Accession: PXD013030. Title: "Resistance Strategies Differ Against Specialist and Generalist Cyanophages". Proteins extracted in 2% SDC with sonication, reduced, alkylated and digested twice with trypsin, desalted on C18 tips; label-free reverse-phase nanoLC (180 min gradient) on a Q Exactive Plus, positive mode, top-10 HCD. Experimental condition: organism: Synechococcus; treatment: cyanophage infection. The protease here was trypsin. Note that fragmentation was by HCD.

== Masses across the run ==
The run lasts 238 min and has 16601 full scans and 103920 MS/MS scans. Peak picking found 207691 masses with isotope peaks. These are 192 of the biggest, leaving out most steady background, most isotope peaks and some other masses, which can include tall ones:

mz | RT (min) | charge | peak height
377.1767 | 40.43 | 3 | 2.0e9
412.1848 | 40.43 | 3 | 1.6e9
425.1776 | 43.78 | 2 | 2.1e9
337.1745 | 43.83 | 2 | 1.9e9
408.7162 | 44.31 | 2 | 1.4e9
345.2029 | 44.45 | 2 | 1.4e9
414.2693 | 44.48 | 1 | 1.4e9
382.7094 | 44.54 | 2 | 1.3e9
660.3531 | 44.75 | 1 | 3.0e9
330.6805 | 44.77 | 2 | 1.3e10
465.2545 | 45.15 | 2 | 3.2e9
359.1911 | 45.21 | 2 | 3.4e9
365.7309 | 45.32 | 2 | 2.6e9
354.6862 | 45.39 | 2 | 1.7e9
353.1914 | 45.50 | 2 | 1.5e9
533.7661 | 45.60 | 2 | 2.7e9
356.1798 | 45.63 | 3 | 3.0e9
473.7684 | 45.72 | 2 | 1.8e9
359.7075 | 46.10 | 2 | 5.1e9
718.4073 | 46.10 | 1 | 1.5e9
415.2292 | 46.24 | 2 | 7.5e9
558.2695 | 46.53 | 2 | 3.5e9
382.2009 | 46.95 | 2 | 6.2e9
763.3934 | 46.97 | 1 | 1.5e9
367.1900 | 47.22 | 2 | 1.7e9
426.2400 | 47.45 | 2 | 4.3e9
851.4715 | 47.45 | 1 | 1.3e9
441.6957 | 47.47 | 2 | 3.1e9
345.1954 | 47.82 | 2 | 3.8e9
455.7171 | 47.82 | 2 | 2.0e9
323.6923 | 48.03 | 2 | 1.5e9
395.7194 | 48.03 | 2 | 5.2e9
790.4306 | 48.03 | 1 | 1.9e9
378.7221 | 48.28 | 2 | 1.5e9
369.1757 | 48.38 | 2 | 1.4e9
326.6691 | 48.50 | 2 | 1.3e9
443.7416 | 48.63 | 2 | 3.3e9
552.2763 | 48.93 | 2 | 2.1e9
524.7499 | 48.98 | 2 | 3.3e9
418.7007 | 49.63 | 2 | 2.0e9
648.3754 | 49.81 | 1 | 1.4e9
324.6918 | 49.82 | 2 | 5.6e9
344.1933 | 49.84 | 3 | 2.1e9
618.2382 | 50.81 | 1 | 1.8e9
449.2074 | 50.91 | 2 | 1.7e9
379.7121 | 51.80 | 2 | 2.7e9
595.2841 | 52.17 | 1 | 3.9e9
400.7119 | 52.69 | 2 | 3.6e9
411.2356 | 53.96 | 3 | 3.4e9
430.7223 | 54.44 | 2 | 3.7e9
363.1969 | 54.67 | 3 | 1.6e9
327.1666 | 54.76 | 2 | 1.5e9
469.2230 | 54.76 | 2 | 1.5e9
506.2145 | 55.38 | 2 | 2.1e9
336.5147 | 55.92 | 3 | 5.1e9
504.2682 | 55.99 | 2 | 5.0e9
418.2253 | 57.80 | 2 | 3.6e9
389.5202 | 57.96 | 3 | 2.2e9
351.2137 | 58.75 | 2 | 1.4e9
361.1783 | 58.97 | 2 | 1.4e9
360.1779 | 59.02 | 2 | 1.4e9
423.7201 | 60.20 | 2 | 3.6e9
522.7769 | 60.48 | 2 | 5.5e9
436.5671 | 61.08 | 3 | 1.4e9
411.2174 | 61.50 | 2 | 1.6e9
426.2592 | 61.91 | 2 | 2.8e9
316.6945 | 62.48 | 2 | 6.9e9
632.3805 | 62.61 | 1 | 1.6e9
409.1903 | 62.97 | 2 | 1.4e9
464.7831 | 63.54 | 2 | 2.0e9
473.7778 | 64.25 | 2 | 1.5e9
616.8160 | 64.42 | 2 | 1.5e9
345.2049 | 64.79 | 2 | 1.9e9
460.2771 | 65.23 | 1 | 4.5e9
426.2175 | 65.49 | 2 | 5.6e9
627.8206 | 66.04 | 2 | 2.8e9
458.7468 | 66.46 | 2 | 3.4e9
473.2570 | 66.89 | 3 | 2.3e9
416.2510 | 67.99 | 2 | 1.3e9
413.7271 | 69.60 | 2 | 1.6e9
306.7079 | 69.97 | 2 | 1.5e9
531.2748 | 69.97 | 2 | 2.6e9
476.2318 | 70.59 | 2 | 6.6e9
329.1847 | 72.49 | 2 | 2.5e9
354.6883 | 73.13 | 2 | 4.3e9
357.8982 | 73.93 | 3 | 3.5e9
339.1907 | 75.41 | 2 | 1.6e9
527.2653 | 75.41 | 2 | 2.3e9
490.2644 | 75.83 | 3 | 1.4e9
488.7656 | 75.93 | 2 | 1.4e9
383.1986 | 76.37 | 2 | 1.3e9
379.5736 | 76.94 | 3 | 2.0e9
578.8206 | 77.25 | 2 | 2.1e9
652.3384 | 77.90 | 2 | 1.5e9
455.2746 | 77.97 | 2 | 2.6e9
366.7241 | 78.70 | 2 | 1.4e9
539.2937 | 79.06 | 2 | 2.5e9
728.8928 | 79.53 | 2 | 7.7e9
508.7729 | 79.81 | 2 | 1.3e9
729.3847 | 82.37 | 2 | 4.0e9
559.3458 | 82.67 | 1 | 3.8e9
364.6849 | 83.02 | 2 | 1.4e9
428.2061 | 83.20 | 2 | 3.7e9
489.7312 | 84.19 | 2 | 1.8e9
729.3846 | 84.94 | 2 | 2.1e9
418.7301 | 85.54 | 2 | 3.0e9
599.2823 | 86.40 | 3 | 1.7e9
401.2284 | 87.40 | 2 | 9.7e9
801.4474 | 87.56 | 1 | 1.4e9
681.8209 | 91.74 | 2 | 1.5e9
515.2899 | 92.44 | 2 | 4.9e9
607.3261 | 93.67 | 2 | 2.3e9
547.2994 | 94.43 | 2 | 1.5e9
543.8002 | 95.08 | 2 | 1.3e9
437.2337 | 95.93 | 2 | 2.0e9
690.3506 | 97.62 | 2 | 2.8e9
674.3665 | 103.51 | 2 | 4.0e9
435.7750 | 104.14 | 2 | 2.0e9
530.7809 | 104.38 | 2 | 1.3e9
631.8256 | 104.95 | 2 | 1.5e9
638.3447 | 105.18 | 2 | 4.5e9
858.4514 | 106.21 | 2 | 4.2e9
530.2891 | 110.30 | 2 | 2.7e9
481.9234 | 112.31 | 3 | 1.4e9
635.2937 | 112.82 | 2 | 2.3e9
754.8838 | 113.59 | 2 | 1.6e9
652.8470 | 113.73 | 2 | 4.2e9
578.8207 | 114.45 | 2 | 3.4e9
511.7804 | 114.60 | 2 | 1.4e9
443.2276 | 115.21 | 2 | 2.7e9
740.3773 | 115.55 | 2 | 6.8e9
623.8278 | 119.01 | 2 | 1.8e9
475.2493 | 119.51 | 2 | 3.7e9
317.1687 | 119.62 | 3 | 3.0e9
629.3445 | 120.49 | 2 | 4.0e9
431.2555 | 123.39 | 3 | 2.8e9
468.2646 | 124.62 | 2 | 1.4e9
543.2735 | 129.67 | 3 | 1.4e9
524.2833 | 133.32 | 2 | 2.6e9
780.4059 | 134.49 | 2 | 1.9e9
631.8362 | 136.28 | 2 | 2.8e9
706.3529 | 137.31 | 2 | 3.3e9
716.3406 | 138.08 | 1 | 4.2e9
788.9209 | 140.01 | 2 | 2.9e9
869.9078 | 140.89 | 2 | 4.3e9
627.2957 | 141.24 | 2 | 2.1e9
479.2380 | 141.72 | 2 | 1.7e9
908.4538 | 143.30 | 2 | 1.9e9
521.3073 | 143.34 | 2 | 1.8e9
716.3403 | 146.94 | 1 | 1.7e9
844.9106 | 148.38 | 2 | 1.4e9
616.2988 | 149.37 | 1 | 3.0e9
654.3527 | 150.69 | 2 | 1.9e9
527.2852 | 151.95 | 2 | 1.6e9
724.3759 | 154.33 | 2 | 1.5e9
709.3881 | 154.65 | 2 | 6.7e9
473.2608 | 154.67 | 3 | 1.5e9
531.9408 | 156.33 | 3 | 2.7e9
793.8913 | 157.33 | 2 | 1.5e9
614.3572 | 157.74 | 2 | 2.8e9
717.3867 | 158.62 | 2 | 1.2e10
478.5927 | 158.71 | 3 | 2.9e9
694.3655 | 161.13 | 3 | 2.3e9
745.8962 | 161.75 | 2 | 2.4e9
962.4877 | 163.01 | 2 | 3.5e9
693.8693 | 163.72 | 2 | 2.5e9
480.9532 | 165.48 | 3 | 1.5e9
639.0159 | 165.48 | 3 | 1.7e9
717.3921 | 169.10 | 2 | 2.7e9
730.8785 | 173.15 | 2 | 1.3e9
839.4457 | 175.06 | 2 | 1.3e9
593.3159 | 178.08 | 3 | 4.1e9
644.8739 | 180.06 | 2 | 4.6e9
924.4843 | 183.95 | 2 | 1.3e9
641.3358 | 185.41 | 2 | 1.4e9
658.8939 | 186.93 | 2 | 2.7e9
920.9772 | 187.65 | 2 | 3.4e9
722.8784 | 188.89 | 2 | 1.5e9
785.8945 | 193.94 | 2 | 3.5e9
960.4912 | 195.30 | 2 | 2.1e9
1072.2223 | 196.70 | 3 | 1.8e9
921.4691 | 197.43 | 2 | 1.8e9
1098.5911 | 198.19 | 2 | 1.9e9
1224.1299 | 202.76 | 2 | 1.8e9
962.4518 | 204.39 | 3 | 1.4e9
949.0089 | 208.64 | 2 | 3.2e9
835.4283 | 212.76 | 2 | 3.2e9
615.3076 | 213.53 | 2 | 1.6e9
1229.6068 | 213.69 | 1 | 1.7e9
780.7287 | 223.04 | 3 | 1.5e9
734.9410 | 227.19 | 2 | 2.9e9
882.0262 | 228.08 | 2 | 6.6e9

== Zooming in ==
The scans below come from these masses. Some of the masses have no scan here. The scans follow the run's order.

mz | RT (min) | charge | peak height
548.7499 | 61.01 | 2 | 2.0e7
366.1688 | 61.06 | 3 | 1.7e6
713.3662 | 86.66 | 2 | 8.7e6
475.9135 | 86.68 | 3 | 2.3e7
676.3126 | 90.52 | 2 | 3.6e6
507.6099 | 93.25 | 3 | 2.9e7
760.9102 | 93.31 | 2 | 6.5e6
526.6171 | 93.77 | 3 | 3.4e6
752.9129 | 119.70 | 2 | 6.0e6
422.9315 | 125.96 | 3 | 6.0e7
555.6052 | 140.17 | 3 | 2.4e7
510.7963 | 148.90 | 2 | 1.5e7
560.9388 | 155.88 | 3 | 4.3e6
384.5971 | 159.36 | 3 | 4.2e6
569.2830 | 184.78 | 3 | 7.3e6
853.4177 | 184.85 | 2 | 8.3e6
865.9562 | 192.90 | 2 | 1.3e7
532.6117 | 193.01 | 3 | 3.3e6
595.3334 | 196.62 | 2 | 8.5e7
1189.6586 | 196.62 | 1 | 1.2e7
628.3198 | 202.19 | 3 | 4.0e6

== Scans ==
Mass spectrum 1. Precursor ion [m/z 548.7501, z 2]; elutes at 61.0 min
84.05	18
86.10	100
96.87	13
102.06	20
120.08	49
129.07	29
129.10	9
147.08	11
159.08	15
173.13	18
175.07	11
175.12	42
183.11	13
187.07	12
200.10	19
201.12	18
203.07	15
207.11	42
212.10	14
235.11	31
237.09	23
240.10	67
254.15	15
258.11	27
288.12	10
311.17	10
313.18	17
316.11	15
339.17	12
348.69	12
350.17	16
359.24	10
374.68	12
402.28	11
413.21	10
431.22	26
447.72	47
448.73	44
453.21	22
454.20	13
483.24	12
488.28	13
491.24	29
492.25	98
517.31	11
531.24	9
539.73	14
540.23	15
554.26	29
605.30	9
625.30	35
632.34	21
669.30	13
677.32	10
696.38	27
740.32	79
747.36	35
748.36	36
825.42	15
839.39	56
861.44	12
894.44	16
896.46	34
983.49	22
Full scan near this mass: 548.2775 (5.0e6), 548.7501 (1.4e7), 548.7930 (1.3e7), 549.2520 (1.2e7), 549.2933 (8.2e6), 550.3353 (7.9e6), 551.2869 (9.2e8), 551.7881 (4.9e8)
Peptide matches:
1. EQVDATYDR: high
Matched peaks:
84.05	18	imm. E-H2O
86.10	100	unassigned
96.87	13	unassigned
102.06	20	a1
120.08	49	unassigned
129.07	29	unassigned
129.10	9	unassigned
147.08	11	unassigned
159.08	15	unassigned
173.13	18	unassigned
175.07	11	unassigned
175.12	42	y1
183.11	13	unassigned
187.07	12	unassigned
200.10	19	unassigned
201.12	18	unassigned
203.07	15	unassigned
207.11	42	unassigned
212.10	14	unassigned
235.11	31	unassigned
237.09	23	unassigned
240.10	67	b2-H2O
254.15	15	unassigned
258.11	27	b2
288.12	10	internal DAT
311.17	10	unassigned
313.18	17	unassigned
316.11	15	unassigned
339.17	12	b3-H2O
348.69	12	unassigned
350.17	16	unassigned
359.24	10	unassigned
374.68	12	unassigned
402.28	11	unassigned
413.21	10	unassigned
431.22	26	unassigned
447.72	47	unassigned
448.73	44	unassigned
453.21	22	y3
454.20	13	b4-H2O
483.24	12	unassigned
488.28	13	unassigned
491.24	29	unassigned
492.25	98	unassigned
517.31	11	unassigned
531.24	9	unassigned
539.73	14	unassigned
540.23	15	unassigned
554.26	29	y4
605.30	9	unassigned
625.30	35	y5
632.34	21	unassigned
669.30	13	unassigned
677.32	10	unassigned
696.38	27	unassigned
740.32	79	y6
747.36	35	unassigned
748.36	36	unassigned
825.42	15	unassigned
839.39	56	y7
861.44	12	unassigned
894.44	16	unassigned
896.46	34	unassigned
983.49	22	unassigned
Another precursor seems to contribute: ISAEAHELAR [z=2] - 201.12 b2, 359.24 y3, 488.28 y4, 696.38 y6, 825.42 y7, 896.46 y8, 983.49 y9

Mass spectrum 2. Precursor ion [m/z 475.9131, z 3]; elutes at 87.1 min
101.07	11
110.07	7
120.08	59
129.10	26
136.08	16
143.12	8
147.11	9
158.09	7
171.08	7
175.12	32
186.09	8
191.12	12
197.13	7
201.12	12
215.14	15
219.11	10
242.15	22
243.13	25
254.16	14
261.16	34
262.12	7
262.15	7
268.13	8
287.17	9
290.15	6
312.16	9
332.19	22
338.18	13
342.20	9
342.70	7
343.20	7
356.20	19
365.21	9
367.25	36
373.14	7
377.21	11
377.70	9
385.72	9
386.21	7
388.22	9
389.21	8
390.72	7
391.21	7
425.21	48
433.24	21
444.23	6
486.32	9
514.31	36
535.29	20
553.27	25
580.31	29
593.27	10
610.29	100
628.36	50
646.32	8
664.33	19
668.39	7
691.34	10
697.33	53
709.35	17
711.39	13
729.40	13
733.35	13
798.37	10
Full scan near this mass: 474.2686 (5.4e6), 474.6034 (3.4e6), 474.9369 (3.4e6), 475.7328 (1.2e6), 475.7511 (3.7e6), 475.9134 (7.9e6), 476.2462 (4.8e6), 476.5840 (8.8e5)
Peptide matches:
1. RPLFNTSGQSYR: high
Matched peaks:
101.07	11	imm. Q
110.07	7	unassigned
120.08	59	imm. F
129.10	26	unassigned
136.08	16	imm. Y
143.12	8	unassigned
147.11	9	unassigned
158.09	7	y1-NH3
171.08	7	unassigned
175.12	32	y1
186.09	8	internal GQ
191.12	12	unassigned
197.13	7	unassigned
201.12	12	unassigned
215.14	15	unassigned
219.11	10	unassigned
242.15	22	unassigned
243.13	25	unassigned
254.16	14	b2
261.16	34	unassigned
262.12	7	internal FN
262.15	7	unassigned
268.13	8	y4-H2O²⁺
287.17	9	unassigned
290.15	6	unassigned
312.16	9	unassigned
332.19	22	unassigned
338.18	13	y2
342.20	9	unassigned
342.70	7	unassigned
343.20	7	unassigned
356.20	19	b6-H2O²⁺
365.21	9	b6²⁺
367.25	36	b3
373.14	7	unassigned
377.21	11	unassigned
377.70	9	unassigned
385.72	9	unassigned
386.21	7	unassigned
388.22	9	unassigned
389.21	8	unassigned
390.72	7	unassigned
391.21	7	unassigned
425.21	48	y3
433.24	21	unassigned
444.23	6	unassigned
486.32	9	a4
514.31	36	b4
535.29	20	unassigned
553.27	25	y4
580.31	29	unassigned
593.27	10	y5-NH3
610.29	100	y5
628.36	50	b5
646.32	8	unassigned
664.33	19	unassigned
668.39	7	unassigned
691.34	10	unassigned
697.33	53	y6
709.35	17	unassigned
711.39	13	b6-H2O
729.40	13	b6
733.35	13	unassigned
798.37	10	y7

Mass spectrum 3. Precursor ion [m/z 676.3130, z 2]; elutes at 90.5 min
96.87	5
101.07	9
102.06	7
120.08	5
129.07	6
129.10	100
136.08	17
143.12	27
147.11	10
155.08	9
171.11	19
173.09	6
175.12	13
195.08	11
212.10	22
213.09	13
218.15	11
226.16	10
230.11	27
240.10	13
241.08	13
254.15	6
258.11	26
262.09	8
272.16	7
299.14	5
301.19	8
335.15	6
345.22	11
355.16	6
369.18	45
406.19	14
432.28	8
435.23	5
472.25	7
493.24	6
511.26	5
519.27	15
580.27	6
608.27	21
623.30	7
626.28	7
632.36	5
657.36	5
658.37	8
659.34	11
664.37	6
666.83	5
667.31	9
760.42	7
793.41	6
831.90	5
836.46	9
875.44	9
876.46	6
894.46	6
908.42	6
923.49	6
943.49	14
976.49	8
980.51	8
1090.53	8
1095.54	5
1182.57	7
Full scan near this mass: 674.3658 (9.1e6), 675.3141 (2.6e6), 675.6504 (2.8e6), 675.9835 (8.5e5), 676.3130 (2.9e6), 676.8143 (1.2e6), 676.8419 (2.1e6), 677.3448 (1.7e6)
Peptide matches:
1. M[Oxidation]NNTDQILAC[Carbamidomethyl]R: fairly high
Matched peaks:
96.87	5	unassigned
101.07	9	imm. Q
102.06	7	unassigned
120.08	5	unassigned
129.07	6	unassigned
129.10	100	unassigned
136.08	17	unassigned
143.12	27	unassigned
147.11	10	unassigned
155.08	9	unassigned
171.11	19	unassigned
173.09	6	unassigned
175.12	13	y1
195.08	11	unassigned
212.10	22	unassigned
213.09	13	unassigned
218.15	11	unassigned
226.16	10	unassigned
230.11	27	unassigned
240.10	13	unassigned
241.08	13	unassigned
254.15	6	unassigned
258.11	26	unassigned
262.09	8	b2
272.16	7	unassigned
299.14	5	unassigned
301.19	8	unassigned
335.15	6	y2
345.22	11	unassigned
355.16	6	unassigned
369.18	45	unassigned
406.19	14	y3
432.28	8	unassigned
435.23	5	unassigned
472.25	7	unassigned
493.24	6	unassigned
511.26	5	unassigned
519.27	15	y4
580.27	6	unassigned
608.27	21	unassigned
623.30	7	unassigned
626.28	7	unassigned
632.36	5	y5
657.36	5	unassigned
658.37	8	unassigned
659.34	11	unassigned
664.37	6	unassigned
666.83	5	unassigned
667.31	9	p-H2O²⁺
760.42	7	y6
793.41	6	unassigned
831.90	5	unassigned
836.46	9	unassigned
875.44	9	y7
876.46	6	unassigned
894.46	6	unassigned
908.42	6	unassigned
923.49	6	unassigned
943.49	14	unassigned
976.49	8	y8
980.51	8	unassigned
1090.53	8	y9
1095.54	5	unassigned
1182.57	7	unassigned

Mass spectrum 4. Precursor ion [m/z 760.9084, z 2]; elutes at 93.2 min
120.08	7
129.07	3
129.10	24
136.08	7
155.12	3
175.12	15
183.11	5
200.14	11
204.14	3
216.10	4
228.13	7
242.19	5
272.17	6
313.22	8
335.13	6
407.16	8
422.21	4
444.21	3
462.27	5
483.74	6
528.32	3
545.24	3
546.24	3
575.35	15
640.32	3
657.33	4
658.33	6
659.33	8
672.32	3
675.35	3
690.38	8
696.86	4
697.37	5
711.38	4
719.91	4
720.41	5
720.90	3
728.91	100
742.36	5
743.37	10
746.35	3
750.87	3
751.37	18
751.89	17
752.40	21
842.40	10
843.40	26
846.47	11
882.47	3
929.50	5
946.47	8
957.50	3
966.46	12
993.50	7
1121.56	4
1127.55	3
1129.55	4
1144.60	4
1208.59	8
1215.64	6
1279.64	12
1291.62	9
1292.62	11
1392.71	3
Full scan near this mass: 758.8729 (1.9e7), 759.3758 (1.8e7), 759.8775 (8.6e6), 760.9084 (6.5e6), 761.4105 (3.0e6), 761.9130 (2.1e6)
Peptide matches:
1. KLASQM[Oxidation]GVDLSTVR: high
Matched peaks:
120.08	7	unassigned
129.07	3	unassigned
129.10	24	unassigned
136.08	7	unassigned
155.12	3	unassigned
175.12	15	y1
183.11	5	unassigned
200.14	11	unassigned
204.14	3	unassigned
216.10	4	unassigned
228.13	7	unassigned
242.19	5	b2
272.17	6	unassigned
313.22	8	b3
335.13	6	unassigned
407.16	8	unassigned
422.21	4	unassigned
444.21	3	unassigned
462.27	5	y4
483.74	6	unassigned
528.32	3	b5
545.24	3	unassigned
546.24	3	unassigned
575.35	15	y5
640.32	3	y12²⁺
657.33	4	b6-H2O
658.33	6	b6-NH3
659.33	8	unassigned
672.32	3	unassigned
675.35	3	b6
690.38	8	y6
696.86	4	y13²⁺
697.37	5	unassigned
711.38	4	unassigned
719.91	4	unassigned
720.41	5	unassigned
720.90	3	unassigned
728.91	100	p-CH4SO²⁺
742.36	5	unassigned
743.37	10	unassigned
746.35	3	unassigned
750.87	3	unassigned
751.37	18	unassigned
751.89	17	unassigned
752.40	21	p-NH3²⁺
842.40	10	unassigned
843.40	26	unassigned
846.47	11	y8
882.47	3	b9-CH4SO
929.50	5	y9-CH4SO
946.47	8	b9
957.50	3	unassigned
966.46	12	unassigned
993.50	7	y9
1121.56	4	y10
1127.55	3	unassigned
1129.55	4	b11-NH3
1144.60	4	y11-CH4SO
1208.59	8	y11
1215.64	6	y12-CH4SO
1279.64	12	y12
1291.62	9	unassigned
1292.62	11	unassigned
1392.71	3	y13

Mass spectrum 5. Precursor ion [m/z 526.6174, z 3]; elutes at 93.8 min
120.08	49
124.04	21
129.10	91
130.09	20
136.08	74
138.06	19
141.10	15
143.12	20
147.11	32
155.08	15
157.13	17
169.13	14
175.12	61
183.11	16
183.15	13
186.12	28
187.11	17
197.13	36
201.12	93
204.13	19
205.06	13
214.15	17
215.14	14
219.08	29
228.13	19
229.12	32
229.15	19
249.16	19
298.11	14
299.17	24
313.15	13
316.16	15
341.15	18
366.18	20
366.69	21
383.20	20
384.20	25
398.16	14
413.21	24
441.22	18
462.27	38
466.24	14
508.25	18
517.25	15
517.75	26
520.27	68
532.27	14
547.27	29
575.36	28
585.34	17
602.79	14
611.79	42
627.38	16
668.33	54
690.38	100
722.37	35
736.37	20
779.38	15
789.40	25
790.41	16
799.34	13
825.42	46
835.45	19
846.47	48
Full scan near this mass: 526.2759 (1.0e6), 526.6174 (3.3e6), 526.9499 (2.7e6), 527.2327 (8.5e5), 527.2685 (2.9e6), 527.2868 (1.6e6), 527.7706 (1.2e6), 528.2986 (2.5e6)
Peptide matches:
1. K[Carbamidomethyl]LASQM[Oxidation]GVDLSTVR: low
2. [Carbamidomethyl]-KLASQM[Oxidation]GVDLSTVR: very low
Matched peaks (top candidate):
120.08	49	unassigned
124.04	21	unassigned
129.10	91	unassigned
130.09	20	unassigned
136.08	74	unassigned
138.06	19	unassigned
141.10	15	b2-H2O²⁺
143.12	20	unassigned
147.11	32	unassigned
155.08	15	unassigned
157.13	17	unassigned
169.13	14	unassigned
175.12	61	y1
183.11	16	unassigned
183.15	13	unassigned
186.12	28	unassigned
187.11	17	unassigned
197.13	36	unassigned
201.12	93	unassigned
204.13	19	unassigned
205.06	13	unassigned
214.15	17	unassigned
215.14	14	unassigned
219.08	29	unassigned
228.13	19	unassigned
229.12	32	unassigned
229.15	19	unassigned
249.16	19	unassigned
298.11	14	unassigned
299.17	24	unassigned
313.15	13	unassigned
316.16	15	unassigned
341.15	18	unassigned
366.18	20	unassigned
366.69	21	b6²⁺
383.20	20	unassigned
384.20	25	unassigned
398.16	14	unassigned
413.21	24	unassigned
441.22	18	unassigned
462.27	38	y4
466.24	14	unassigned
508.25	18	unassigned
517.25	15	unassigned
517.75	26	unassigned
520.27	68	unassigned
532.27	14	unassigned
547.27	29	unassigned
575.36	28	y5
585.34	17	b5
602.79	14	unassigned
611.79	42	unassigned
627.38	16	unassigned
668.33	54	unassigned
690.38	100	y6
722.37	35	unassigned
736.37	20	unassigned
779.38	15	unassigned
789.40	25	b7
790.41	16	unassigned
799.34	13	unassigned
825.42	46	unassigned
835.45	19	unassigned
846.47	48	y8

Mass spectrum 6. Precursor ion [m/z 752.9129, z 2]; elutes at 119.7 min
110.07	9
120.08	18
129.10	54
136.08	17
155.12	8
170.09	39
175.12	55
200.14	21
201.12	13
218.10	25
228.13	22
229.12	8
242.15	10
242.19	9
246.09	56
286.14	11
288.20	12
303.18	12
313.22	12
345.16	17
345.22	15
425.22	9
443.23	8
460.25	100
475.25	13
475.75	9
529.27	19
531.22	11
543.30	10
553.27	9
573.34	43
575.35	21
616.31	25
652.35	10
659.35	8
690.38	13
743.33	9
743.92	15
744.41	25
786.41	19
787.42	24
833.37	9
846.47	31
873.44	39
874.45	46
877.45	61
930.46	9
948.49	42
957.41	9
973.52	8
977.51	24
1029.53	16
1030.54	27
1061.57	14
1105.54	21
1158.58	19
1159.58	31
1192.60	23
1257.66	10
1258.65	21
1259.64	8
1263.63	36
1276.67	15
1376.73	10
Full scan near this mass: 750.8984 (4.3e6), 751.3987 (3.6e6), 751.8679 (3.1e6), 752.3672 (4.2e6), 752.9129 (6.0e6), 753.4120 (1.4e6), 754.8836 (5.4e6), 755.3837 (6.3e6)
Compared with scan 4, the neutral mass is about 15.99 Da lighter. Shared peaks include scan 4's b2, b3, y1, y5, y6 and y8. Shifted by that mass: that scan's b6 to 659.35, y9 to 977.51, y11 to 1192.60, y12 to 1263.63, y13 to 1376.73.
Peptide matches:
1. KLASQMGVDLSTVR: high
Matched peaks:
110.07	9	unassigned
120.08	18	unassigned
129.10	54	unassigned
136.08	17	unassigned
155.12	8	unassigned
170.09	39	unassigned
175.12	55	y1
200.14	21	unassigned
201.12	13	unassigned
218.10	25	unassigned
228.13	22	unassigned
229.12	8	unassigned
242.15	10	unassigned
242.19	9	b2
246.09	56	unassigned
286.14	11	unassigned
288.20	12	unassigned
303.18	12	unassigned
313.22	12	b3
345.16	17	unassigned
345.22	15	unassigned
425.22	9	unassigned
443.23	8	unassigned
460.25	100	unassigned
475.25	13	unassigned
475.75	9	unassigned
529.27	19	unassigned
531.22	11	unassigned
543.30	10	unassigned
553.27	9	unassigned
573.34	43	unassigned
575.35	21	y5
616.31	25	unassigned
652.35	10	unassigned
659.35	8	b6
690.38	13	y6
743.33	9	unassigned
743.92	15	unassigned
744.41	25	p-NH3²⁺
786.41	19	unassigned
787.42	24	unassigned
833.37	9	unassigned
846.47	31	y8
873.44	39	unassigned
874.45	46	unassigned
877.45	61	unassigned
930.46	9	unassigned
948.49	42	unassigned
957.41	9	unassigned
973.52	8	unassigned
977.51	24	y9
1029.53	16	unassigned
1030.54	27	unassigned
1061.57	14	unassigned
1105.54	21	unassigned
1158.58	19	unassigned
1159.58	31	unassigned
1192.60	23	y11
1257.66	10	unassigned
1258.65	21	unassigned
1259.64	8	unassigned
1263.63	36	y12
1276.67	15	unassigned
1376.73	10	y13

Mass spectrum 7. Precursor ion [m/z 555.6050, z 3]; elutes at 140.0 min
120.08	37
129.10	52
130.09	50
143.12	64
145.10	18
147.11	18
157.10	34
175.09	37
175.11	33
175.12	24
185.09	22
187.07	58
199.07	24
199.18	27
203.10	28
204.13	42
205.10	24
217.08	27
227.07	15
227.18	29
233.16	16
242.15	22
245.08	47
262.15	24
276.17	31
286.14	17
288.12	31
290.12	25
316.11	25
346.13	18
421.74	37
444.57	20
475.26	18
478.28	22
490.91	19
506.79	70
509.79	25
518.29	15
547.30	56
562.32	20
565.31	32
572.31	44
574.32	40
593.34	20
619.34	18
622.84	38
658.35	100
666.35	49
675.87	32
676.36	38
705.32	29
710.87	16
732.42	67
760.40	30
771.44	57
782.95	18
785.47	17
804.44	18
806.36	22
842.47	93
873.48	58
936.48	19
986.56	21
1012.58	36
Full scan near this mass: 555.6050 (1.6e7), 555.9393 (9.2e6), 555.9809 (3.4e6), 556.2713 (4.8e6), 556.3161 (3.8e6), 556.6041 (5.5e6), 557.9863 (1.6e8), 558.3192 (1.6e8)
Peptide matches:
1. EDAW[Oxidation]ETLKTELEGK: fairly high
Matched peaks:
120.08	37	unassigned
129.10	52	y1-H2O
130.09	50	y1-NH3
143.12	64	unassigned
145.10	18	unassigned
147.11	18	y1
157.10	34	unassigned
175.09	37	unassigned
175.11	33	unassigned
175.12	24	unassigned
185.09	22	unassigned
187.07	58	unassigned
199.07	24	unassigned
199.18	27	unassigned
203.10	28	unassigned
204.13	42	y2
205.10	24	unassigned
217.08	27	a2
227.07	15	b2-H2O
227.18	29	unassigned
233.16	16	unassigned
242.15	22	unassigned
245.08	47	b2
262.15	24	unassigned
276.17	31	unassigned
286.14	17	unassigned
288.12	31	a3
290.12	25	unassigned
316.11	25	b3
346.13	18	unassigned
421.74	37	unassigned
444.57	20	unassigned
475.26	18	unassigned
478.28	22	unassigned
490.91	19	unassigned
506.79	70	unassigned
509.79	25	y9²⁺
518.29	15	unassigned
547.30	56	unassigned
562.32	20	unassigned
565.31	32	y10-H2O²⁺
572.31	44	unassigned
574.32	40	y10²⁺
593.34	20	unassigned
619.34	18	unassigned
622.84	38	unassigned
658.35	100	unassigned
666.35	49	y11-H2O²⁺
675.87	32	unassigned
676.36	38	y6
705.32	29	unassigned
710.87	16	y12²⁺
732.42	67	unassigned
760.40	30	unassigned
771.44	57	unassigned
782.95	18	unassigned
785.47	17	unassigned
804.44	18	y7
806.36	22	unassigned
842.47	93	unassigned
873.48	58	unassigned
936.48	19	unassigned
986.56	21	unassigned
1012.58	36	unassigned

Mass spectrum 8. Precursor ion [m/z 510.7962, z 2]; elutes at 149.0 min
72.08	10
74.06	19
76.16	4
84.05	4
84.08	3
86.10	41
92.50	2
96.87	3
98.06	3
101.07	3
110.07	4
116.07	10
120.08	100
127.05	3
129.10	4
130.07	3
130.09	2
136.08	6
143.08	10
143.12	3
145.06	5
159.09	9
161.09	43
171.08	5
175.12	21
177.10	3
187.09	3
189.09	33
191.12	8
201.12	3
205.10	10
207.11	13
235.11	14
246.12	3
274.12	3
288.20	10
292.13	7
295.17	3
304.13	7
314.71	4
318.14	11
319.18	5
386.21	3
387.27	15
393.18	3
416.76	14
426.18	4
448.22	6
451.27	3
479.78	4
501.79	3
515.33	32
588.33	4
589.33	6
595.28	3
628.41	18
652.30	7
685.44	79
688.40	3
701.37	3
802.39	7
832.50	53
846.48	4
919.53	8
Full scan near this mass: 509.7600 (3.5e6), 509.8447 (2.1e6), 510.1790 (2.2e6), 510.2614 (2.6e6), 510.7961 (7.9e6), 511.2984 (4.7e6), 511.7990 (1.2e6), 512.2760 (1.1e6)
Peptide matches:
1. TSFGLQVLR: high
Matched peaks:
72.08	10	imm. V
74.06	19	a1
76.16	4	unassigned
84.05	4	imm. Q-NH3
84.08	3	unassigned
86.10	41	imm. L/I
92.50	2	unassigned
96.87	3	unassigned
98.06	3	unassigned
101.07	3	imm. Q
110.07	4	unassigned
116.07	10	unassigned
120.08	100	imm. F
127.05	3	unassigned
129.10	4	unassigned
130.07	3	unassigned
130.09	2	unassigned
136.08	6	unassigned
143.08	10	unassigned
143.12	3	unassigned
145.06	5	unassigned
159.09	9	unassigned
161.09	43	a2
171.08	5	b2-H2O
175.12	21	y1
177.10	3	internal FG-CO
187.09	3	unassigned
189.09	33	b2
191.12	8	unassigned
201.12	3	unassigned
205.10	10	internal FG
207.11	13	internal SF-CO
235.11	14	internal SF
246.12	3	unassigned
274.12	3	internal SFG-H2O
288.20	10	y2
292.13	7	internal SFG
295.17	3	unassigned
304.13	7	unassigned
314.71	4	y5²⁺
318.14	11	b3-H2O
319.18	5	unassigned
386.21	3	unassigned
387.27	15	y3
393.18	3	b4
416.76	14	y7²⁺
426.18	4	unassigned
448.22	6	unassigned
451.27	3	y8-H2O²⁺
479.78	4	unassigned
501.79	3	p-H2O²⁺
515.33	32	y4
588.33	4	unassigned
589.33	6	unassigned
595.28	3	unassigned
628.41	18	y5
652.30	7	unassigned
685.44	79	y6
688.40	3	unassigned
701.37	3	unassigned
802.39	7	unassigned
832.50	53	y7
846.48	4	unassigned
919.53	8	y8

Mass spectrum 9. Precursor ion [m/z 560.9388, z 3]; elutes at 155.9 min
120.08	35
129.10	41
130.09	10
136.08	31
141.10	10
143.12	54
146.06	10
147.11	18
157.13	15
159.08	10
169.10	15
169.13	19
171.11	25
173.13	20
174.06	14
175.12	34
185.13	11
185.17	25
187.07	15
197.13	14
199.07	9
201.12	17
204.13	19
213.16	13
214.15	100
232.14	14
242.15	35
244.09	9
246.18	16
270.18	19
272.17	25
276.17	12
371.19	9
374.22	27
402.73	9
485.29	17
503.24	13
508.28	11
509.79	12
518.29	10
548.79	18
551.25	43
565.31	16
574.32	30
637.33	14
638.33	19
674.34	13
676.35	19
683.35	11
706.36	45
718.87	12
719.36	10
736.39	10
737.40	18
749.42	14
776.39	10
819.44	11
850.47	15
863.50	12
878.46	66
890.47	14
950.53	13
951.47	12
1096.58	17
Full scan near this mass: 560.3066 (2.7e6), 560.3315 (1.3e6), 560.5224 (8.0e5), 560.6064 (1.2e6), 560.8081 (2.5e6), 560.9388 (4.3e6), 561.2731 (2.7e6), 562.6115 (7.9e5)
Peptide matches:
1. EDAW[Dioxidation]ETLKTELEGK: low
Matched peaks:
120.08	35	unassigned
129.10	41	y1-H2O
130.09	10	y1-NH3
136.08	31	unassigned
141.10	10	unassigned
143.12	54	unassigned
146.06	10	unassigned
147.11	18	y1
157.13	15	unassigned
159.08	10	unassigned
169.10	15	unassigned
169.13	19	unassigned
171.11	25	unassigned
173.13	20	unassigned
174.06	14	unassigned
175.12	34	unassigned
185.13	11	unassigned
185.17	25	unassigned
187.07	15	unassigned
197.13	14	unassigned
199.07	9	unassigned
201.12	17	unassigned
204.13	19	y2
213.16	13	unassigned
214.15	100	unassigned
232.14	14	unassigned
242.15	35	unassigned
244.09	9	unassigned
246.18	16	unassigned
270.18	19	unassigned
272.17	25	unassigned
276.17	12	unassigned
371.19	9	unassigned
374.22	27	unassigned
402.73	9	y7²⁺
485.29	17	unassigned
503.24	13	unassigned
508.28	11	unassigned
509.79	12	y9²⁺
518.29	10	unassigned
548.79	18	unassigned
551.25	43	unassigned
565.31	16	y10-H2O²⁺
574.32	30	y10²⁺
637.33	14	unassigned
638.33	19	unassigned
674.34	13	y11-H2O²⁺
676.35	19	y6
683.35	11	y11²⁺
706.36	45	unassigned
718.87	12	y12²⁺
719.36	10	unassigned
736.39	10	unassigned
737.40	18	unassigned
749.42	14	unassigned
776.39	10	y13²⁺
819.44	11	unassigned
850.47	15	unassigned
863.50	12	unassigned
878.46	66	unassigned
890.47	14	unassigned
950.53	13	unassigned
951.47	12	unassigned
1096.58	17	unassigned

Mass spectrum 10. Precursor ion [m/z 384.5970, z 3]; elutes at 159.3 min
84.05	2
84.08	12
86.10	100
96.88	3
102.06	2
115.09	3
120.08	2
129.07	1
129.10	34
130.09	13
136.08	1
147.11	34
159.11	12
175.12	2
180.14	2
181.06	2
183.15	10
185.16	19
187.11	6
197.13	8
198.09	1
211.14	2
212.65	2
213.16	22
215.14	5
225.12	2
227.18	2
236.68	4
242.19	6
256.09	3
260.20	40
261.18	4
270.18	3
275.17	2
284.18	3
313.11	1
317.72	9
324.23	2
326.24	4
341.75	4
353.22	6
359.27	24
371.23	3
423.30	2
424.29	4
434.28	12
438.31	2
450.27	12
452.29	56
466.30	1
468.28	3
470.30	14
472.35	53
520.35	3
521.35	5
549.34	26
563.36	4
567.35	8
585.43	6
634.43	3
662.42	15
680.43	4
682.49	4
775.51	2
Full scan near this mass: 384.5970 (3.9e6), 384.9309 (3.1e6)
Peptide matches:
1. ELKVPILVIK: high
Matched peaks:
84.05	2	imm. E-H2O
84.08	12	imm. K-NH3
86.10	100	imm. L/I
96.88	3	unassigned
102.06	2	a1
115.09	3	unassigned
120.08	2	unassigned
129.07	1	unassigned
129.10	34	y1-H2O
130.09	13	y1-NH3
136.08	1	unassigned
147.11	34	y1
159.11	12	unassigned
175.12	2	unassigned
180.14	2	y3²⁺
181.06	2	unassigned
183.15	10	internal PI-CO
185.16	19	internal LV-CO
187.11	6	unassigned
197.13	8	internal VP
198.09	1	unassigned
211.14	2	internal PI
212.65	2	unassigned
213.16	22	internal LV
215.14	5	a2
225.12	2	b2-H2O
227.18	2	internal IL
236.68	4	y4²⁺
242.19	6	y2-H2O
256.09	3	unassigned
260.20	40	y2
261.18	4	unassigned
270.18	3	unassigned
275.17	2	b5-H2O²⁺
284.18	3	b5²⁺
313.11	1	unassigned
317.72	9	unassigned
324.23	2	internal PIL
326.24	4	internal ILV
341.75	4	y6²⁺
353.22	6	b3-H2O
359.27	24	y3
371.23	3	b3
423.30	2	internal VPIL
424.29	4	unassigned
434.28	12	unassigned
438.31	2	internal LKVP
450.27	12	unassigned
452.29	56	b4-H2O
466.30	1	unassigned
468.28	3	unassigned
470.30	14	b4
472.35	53	y4
520.35	3	unassigned
521.35	5	unassigned
549.34	26	b5-H2O
563.36	4	unassigned
567.35	8	b5
585.43	6	y5
634.43	3	unassigned
662.42	15	b6-H2O
680.43	4	b6
682.49	4	y6
775.51	2	b7-H2O

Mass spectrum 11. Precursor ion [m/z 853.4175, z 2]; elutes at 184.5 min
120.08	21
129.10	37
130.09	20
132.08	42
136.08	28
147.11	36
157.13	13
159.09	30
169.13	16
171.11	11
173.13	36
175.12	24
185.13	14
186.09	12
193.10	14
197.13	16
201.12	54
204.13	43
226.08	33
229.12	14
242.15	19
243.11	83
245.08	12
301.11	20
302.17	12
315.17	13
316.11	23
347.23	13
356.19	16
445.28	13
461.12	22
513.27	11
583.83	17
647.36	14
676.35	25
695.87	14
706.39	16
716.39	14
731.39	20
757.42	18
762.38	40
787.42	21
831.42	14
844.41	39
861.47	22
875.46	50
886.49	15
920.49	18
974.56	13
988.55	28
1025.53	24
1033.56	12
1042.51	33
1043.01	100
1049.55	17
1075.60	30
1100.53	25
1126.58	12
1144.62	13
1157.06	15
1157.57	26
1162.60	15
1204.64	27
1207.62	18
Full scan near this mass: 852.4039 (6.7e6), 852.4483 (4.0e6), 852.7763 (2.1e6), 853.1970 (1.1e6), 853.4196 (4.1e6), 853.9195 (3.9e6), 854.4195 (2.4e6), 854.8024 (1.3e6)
Compared with scan 7, this peptide measures about 41.03 Da heavier. Shared peaks include that scan's b2, b3, y1, y2 and y6. Shifted by that mass, divided by the ion's charge: scan 7's y12²⁺ to 731.39.
Peptide matches:
1. EDAWETLK[Carbamidomethyl]TELEGK: medium
Matched peaks:
120.08	21	unassigned
129.10	37	y1-H2O
130.09	20	y1-NH3
132.08	42	unassigned
136.08	28	unassigned
147.11	36	y1
157.13	13	unassigned
159.09	30	imm. W
169.13	16	unassigned
171.11	11	unassigned
173.13	36	unassigned
175.12	24	unassigned
185.13	14	unassigned
186.09	12	unassigned
193.10	14	unassigned
197.13	16	unassigned
201.12	54	unassigned
204.13	43	y2
226.08	33	unassigned
229.12	14	unassigned
242.15	19	unassigned
243.11	83	unassigned
245.08	12	b2
301.11	20	unassigned
302.17	12	unassigned
315.17	13	y3-H2O
316.11	23	b3
347.23	13	unassigned
356.19	16	unassigned
445.28	13	unassigned
461.12	22	unassigned
513.27	11	unassigned
583.83	17	unassigned
647.36	14	unassigned
676.35	25	y6
695.87	14	y11²⁺
706.39	16	unassigned
716.39	14	unassigned
731.39	20	y12²⁺
757.42	18	unassigned
762.38	40	unassigned
787.42	21	unassigned
831.42	14	unassigned
844.41	39	p-H2O²⁺
861.47	22	y7
875.46	50	unassigned
886.49	15	unassigned
920.49	18	unassigned
974.56	13	y8
988.55	28	unassigned
1025.53	24	unassigned
1033.56	12	unassigned
1042.51	33	unassigned
1043.01	100	unassigned
1049.55	17	unassigned
1075.60	30	y9
1100.53	25	unassigned
1126.58	12	unassigned
1144.62	13	unassigned
1157.06	15	unassigned
1157.57	26	unassigned
1162.60	15	unassigned
1204.64	27	y10
1207.62	18	unassigned

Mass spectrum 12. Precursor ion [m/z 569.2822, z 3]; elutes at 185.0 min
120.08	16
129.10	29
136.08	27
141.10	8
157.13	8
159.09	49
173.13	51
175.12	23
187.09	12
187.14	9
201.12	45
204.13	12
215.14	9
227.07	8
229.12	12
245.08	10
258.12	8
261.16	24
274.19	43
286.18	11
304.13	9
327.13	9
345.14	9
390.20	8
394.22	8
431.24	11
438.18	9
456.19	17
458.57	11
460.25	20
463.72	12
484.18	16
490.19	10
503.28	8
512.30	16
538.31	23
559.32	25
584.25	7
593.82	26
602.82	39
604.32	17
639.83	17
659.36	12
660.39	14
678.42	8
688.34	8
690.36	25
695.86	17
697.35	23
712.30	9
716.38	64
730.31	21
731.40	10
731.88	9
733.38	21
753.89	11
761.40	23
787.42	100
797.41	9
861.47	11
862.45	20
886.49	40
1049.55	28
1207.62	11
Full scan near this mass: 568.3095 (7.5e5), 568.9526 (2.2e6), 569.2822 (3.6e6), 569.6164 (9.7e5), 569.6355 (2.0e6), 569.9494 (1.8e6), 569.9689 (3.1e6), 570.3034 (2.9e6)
Peptide matches:
1. EDAWETLKTELEGK[Carbamidomethyl]: low
2. EDAWETLKTELE[Carbamidomethyl]GK: very low
Matched peaks (top candidate):
120.08	16	unassigned
129.10	29	unassigned
136.08	27	unassigned
141.10	8	unassigned
157.13	8	unassigned
159.09	49	imm. W
173.13	51	unassigned
175.12	23	unassigned
187.09	12	y3-NH3²⁺
187.14	9	unassigned
201.12	45	unassigned
204.13	12	y1
215.14	9	unassigned
227.07	8	b2-H2O
229.12	12	unassigned
245.08	10	b2
258.12	8	unassigned
261.16	24	y2
274.19	43	unassigned
286.18	11	unassigned
304.13	9	unassigned
327.13	9	unassigned
345.14	9	unassigned
390.20	8	y3
394.22	8	unassigned
431.24	11	y7²⁺
438.18	9	unassigned
456.19	17	unassigned
458.57	11	unassigned
460.25	20	unassigned
463.72	12	unassigned
484.18	16	b4-H2O
490.19	10	unassigned
503.28	8	y4
512.30	16	unassigned
538.31	23	y9²⁺
559.32	25	unassigned
584.25	7	unassigned
593.82	26	y10-H2O²⁺
602.82	39	y10²⁺
604.32	17	unassigned
639.83	17	unassigned
659.36	12	unassigned
660.39	14	unassigned
678.42	8	unassigned
688.34	8	unassigned
690.36	25	unassigned
695.86	17	y11²⁺
697.35	23	unassigned
712.30	9	unassigned
716.38	64	unassigned
730.31	21	unassigned
731.40	10	unassigned
731.88	9	unassigned
733.38	21	y6
753.89	11	unassigned
761.40	23	unassigned
787.42	100	unassigned
797.41	9	unassigned
861.47	11	y7
862.45	20	unassigned
886.49	40	unassigned
1049.55	28	unassigned
1207.62	11	unassigned

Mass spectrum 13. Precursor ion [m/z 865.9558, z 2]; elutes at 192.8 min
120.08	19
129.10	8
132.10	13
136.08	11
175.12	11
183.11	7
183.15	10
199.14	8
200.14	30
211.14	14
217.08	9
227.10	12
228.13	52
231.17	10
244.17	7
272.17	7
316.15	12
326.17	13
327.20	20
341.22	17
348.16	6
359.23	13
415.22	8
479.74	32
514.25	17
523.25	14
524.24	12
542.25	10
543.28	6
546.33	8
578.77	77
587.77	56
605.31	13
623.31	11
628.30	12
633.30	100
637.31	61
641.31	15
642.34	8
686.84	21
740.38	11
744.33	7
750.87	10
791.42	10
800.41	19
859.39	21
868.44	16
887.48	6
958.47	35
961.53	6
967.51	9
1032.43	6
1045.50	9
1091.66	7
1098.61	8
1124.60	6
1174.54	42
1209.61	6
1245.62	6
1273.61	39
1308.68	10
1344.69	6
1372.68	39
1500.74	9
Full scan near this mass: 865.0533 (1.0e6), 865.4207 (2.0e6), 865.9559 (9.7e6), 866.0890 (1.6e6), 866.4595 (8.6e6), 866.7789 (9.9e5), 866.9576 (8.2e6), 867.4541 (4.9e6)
Peptide matches:
1. M[Oxidation]RESIPEVSEVVQVL: high
Matched peaks:
120.08	19	unassigned
129.10	8	unassigned
132.10	13	y1
136.08	11	unassigned
175.12	11	unassigned
183.11	7	unassigned
183.15	10	internal IP-CO
199.14	8	internal VV
200.14	30	internal VQ-CO
211.14	14	internal IP
217.08	9	internal ES
227.10	12	internal PE
228.13	52	internal VQ
231.17	10	y2
244.17	7	unassigned
272.17	7	unassigned
316.15	12	internal EVS
326.17	13	internal PEV
327.20	20	internal VVQ
341.22	17	y3-H2O
348.16	6	unassigned
359.23	13	y3
415.22	8	internal VSEV
479.74	32	b8²⁺
514.25	17	b9-H2O²⁺
523.25	14	b9²⁺
524.24	12	unassigned
542.25	10	internal PEVSE
543.28	6	unassigned
546.33	8	unassigned
578.77	77	b10-H2O²⁺
587.77	56	b10²⁺
605.31	13	a5
623.31	11	unassigned
628.30	12	b11-H2O²⁺
633.30	100	b5
637.31	61	b11²⁺
641.31	15	internal PEVSEV
642.34	8	unassigned
686.84	21	b12²⁺
740.38	11	unassigned
744.33	7	unassigned
750.87	10	b13²⁺
791.42	10	unassigned
800.41	19	b14²⁺
859.39	21	b7
868.44	16	unassigned
887.48	6	unassigned
958.47	35	b8
961.53	6	unassigned
967.51	9	unassigned
1032.43	6	unassigned
1045.50	9	b9
1091.66	7	unassigned
1098.61	8	y10
1124.60	6	unassigned
1174.54	42	b10
1209.61	6	b11-CH4SO
1245.62	6	a11
1273.61	39	b11
1308.68	10	b12-CH4SO
1344.69	6	a12
1372.68	39	b12
1500.74	9	b13

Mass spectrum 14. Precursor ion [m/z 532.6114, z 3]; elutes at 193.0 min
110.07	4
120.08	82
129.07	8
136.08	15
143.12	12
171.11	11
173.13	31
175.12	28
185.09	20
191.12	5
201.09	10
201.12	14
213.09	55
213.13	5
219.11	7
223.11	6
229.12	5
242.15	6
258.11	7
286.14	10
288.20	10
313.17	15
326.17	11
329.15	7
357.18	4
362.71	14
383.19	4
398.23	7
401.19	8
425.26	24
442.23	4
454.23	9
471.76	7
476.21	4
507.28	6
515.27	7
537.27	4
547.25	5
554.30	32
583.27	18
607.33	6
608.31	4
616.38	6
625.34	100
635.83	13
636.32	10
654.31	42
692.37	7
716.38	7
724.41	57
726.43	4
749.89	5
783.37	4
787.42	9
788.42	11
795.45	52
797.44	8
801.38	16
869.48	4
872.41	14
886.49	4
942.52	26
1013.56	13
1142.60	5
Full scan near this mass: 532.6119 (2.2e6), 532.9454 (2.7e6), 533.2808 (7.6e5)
Peptide matches:
1. PDLGAEAFAVAEHLR: high
Matched peaks:
110.07	4	imm. H
120.08	82	imm. F
129.07	8	internal GA
136.08	15	unassigned
143.12	12	internal LG-CO
171.11	11	internal LG
173.13	31	unassigned
175.12	28	y1
185.09	20	a2
191.12	5	internal AF-CO
201.09	10	internal AE
201.12	14	internal DL-CO
213.09	55	b2
213.13	5	y3²⁺
219.11	7	internal AF
223.11	6	unassigned
229.12	5	internal DL
242.15	6	internal LGA
258.11	7	internal GAE
286.14	10	internal DLG
288.20	10	y2
313.17	15	y5²⁺
326.17	11	b3
329.15	7	internal GAEA
357.18	4	internal DLGA
362.71	14	y6²⁺
383.19	4	b4
398.23	7	y7²⁺
401.19	8	unassigned
425.26	24	y3
442.23	4	unassigned
454.23	9	b5
471.76	7	y8²⁺
476.21	4	unassigned
507.28	6	y9²⁺
515.27	7	unassigned
537.27	4	unassigned
547.25	5	unassigned
554.30	32	y4
583.27	18	b6
607.33	6	unassigned
608.31	4	y5-NH3
616.38	6	unassigned
625.34	100	y5
635.83	13	y12²⁺
636.32	10	unassigned
654.31	42	b7
692.37	7	y13²⁺
716.38	7	unassigned
724.41	57	y6
726.43	4	unassigned
749.89	5	y14²⁺
783.37	4	b8-H2O
787.42	9	unassigned
788.42	11	unassigned
795.45	52	y7
797.44	8	unassigned
801.38	16	b8
869.48	4	unassigned
872.41	14	b9
886.49	4	unassigned
942.52	26	y8
1013.56	13	y9
1142.60	5	y10

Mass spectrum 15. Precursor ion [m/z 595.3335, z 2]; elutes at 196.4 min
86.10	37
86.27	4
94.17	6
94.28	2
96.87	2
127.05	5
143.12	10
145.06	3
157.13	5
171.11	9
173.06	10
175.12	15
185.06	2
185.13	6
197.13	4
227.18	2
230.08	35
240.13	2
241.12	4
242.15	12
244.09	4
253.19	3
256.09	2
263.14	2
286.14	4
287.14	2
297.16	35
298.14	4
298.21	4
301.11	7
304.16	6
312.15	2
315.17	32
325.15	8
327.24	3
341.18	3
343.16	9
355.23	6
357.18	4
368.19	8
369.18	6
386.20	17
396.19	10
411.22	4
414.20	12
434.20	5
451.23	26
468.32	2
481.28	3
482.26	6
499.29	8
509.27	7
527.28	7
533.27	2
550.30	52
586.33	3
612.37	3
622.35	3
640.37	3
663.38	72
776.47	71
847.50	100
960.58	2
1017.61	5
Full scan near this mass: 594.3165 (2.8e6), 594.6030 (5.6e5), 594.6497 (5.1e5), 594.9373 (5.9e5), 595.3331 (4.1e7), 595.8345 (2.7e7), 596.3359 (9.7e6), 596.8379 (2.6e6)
Peptide matches:
1. GDGLALLVFER: high
Matched peaks:
86.10	37	imm. L/I
86.27	4	unassigned
94.17	6	unassigned
94.28	2	unassigned
96.87	2	unassigned
127.05	5	unassigned
143.12	10	internal GL-CO
145.06	3	a2
157.13	5	internal LA-CO
171.11	9	internal GL
173.06	10	b2
175.12	15	y1
185.06	2	unassigned
185.13	6	internal LA
197.13	4	unassigned
227.18	2	internal LL
230.08	35	b3
240.13	2	unassigned
241.12	4	unassigned
242.15	12	internal GLA
244.09	4	unassigned
253.19	3	unassigned
256.09	2	unassigned
263.14	2	unassigned
286.14	4	internal DGL
287.14	2	y2-NH3
297.16	35	unassigned
298.14	4	unassigned
298.21	4	internal LAL
301.11	7	unassigned
304.16	6	y2
312.15	2	unassigned
315.17	32	a4
325.15	8	b4-H2O
327.24	3	unassigned
341.18	3	unassigned
343.16	9	b4
355.23	6	internal GLAL
357.18	4	internal DGLA
368.19	8	unassigned
369.18	6	unassigned
386.20	17	a5
396.19	10	b5-H2O
411.22	4	unassigned
414.20	12	b5
434.20	5	y3-NH3
451.23	26	y3
468.32	2	unassigned
481.28	3	unassigned
482.26	6	unassigned
499.29	8	a6
509.27	7	b6-H2O
527.28	7	b6
533.27	2	y4-NH3
550.30	52	y4
586.33	3	p-H2O²⁺
612.37	3	a7
622.35	3	b7-H2O
640.37	3	b7
663.38	72	y5
776.47	71	y6
847.50	100	y7
960.58	2	y8
1017.61	5	y9

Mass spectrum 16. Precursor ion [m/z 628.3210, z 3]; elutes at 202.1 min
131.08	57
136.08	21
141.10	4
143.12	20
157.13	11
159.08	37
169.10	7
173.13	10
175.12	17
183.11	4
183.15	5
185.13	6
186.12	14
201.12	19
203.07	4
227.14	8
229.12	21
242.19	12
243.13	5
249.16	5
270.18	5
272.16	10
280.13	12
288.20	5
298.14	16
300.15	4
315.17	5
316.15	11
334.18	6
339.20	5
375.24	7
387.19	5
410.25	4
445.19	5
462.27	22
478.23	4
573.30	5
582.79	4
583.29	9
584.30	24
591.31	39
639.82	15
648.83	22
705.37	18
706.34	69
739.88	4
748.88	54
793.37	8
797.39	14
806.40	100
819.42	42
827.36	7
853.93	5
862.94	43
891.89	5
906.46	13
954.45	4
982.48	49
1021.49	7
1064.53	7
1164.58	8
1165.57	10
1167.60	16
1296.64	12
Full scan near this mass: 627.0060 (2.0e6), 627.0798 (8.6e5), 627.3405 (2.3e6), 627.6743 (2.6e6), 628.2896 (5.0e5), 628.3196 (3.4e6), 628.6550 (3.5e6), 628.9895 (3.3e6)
Peptide matches:
1. SAIDSIEK[Carbamidomethyl]YLDESSLR: fairly high
Matched peaks:
131.08	57	a2
136.08	21	imm. Y
141.10	4	unassigned
143.12	20	unassigned
157.13	11	internal AI-CO
159.08	37	b2
169.10	7	unassigned
173.13	10	internal SI-CO
175.12	17	y1
183.11	4	internal SI-H2O
183.15	5	unassigned
185.13	6	internal AI
186.12	14	unassigned
201.12	19	internal SI
203.07	4	internal DS
227.14	8	unassigned
229.12	21	internal ID
242.19	12	unassigned
243.13	5	internal IE
249.16	5	unassigned
270.18	5	unassigned
272.16	10	b3
280.13	12	unassigned
288.20	5	y2
298.14	16	internal IDS-H2O
300.15	4	internal AID
315.17	5	internal EK[Carbamidomethyl]
316.15	11	internal IDS
334.18	6	unassigned
339.20	5	unassigned
375.24	7	y3
387.19	5	b4
410.25	4	unassigned
445.19	5	internal DSIE
462.27	22	y4
478.23	4	unassigned
573.30	5	y5-H2O
582.79	4	unassigned
583.29	9	unassigned
584.30	24	y9²⁺
591.31	39	y5
639.82	15	y10-H2O²⁺
648.83	22	y10²⁺
705.37	18	y11²⁺
706.34	69	y6
739.88	4	y12-H2O²⁺
748.88	54	y12²⁺
793.37	8	unassigned
797.39	14	y13-H2O²⁺
806.40	100	y13²⁺
819.42	42	y7
827.36	7	unassigned
853.93	5	y14-H2O²⁺
862.94	43	y14²⁺
891.89	5	unassigned
906.46	13	unassigned
954.45	4	unassigned
982.48	49	y8
1021.49	7	unassigned
1064.53	7	b9
1164.58	8	unassigned
1165.57	10	unassigned
1167.60	16	y9
1296.64	12	y10

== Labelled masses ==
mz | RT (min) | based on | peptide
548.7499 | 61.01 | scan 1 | EQVDATYDR
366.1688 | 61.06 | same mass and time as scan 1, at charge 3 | EQVDATYDR
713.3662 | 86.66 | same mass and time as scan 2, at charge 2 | RPLFNTSGQSYR
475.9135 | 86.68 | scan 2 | RPLFNTSGQSYR
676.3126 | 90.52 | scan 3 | M[Oxidation]NNTDQILAC[Carbamidomethyl]R
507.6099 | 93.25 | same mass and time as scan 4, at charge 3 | KLASQM[Oxidation]GVDLSTVR
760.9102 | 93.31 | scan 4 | KLASQM[Oxidation]GVDLSTVR
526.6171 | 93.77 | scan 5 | K[Carbamidomethyl]LASQM[Oxidation]GVDLSTVR (only a guess)
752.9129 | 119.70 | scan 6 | KLASQMGVDLSTVR
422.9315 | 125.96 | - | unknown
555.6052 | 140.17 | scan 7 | EDAW[Oxidation]ETLKTELEGK
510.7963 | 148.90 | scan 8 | TSFGLQVLR
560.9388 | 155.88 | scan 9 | EDAW[Dioxidation]ETLKTELEGK (only a guess)
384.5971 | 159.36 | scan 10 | ELKVPILVIK
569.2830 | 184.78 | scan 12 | EDAWETLKTELEGK[Carbamidomethyl] (uncertain)
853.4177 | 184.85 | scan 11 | EDAWETLK[Carbamidomethyl]TELEGK (uncertain)
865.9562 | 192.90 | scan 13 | M[Oxidation]RESIPEVSEVVQVL
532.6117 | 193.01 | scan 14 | PDLGAEAFAVAEHLR
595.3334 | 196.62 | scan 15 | GDGLALLVFER
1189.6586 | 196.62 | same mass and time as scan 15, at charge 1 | GDGLALLVFER
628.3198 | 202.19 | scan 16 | SAIDSIEK[Carbamidomethyl]YLDESSLR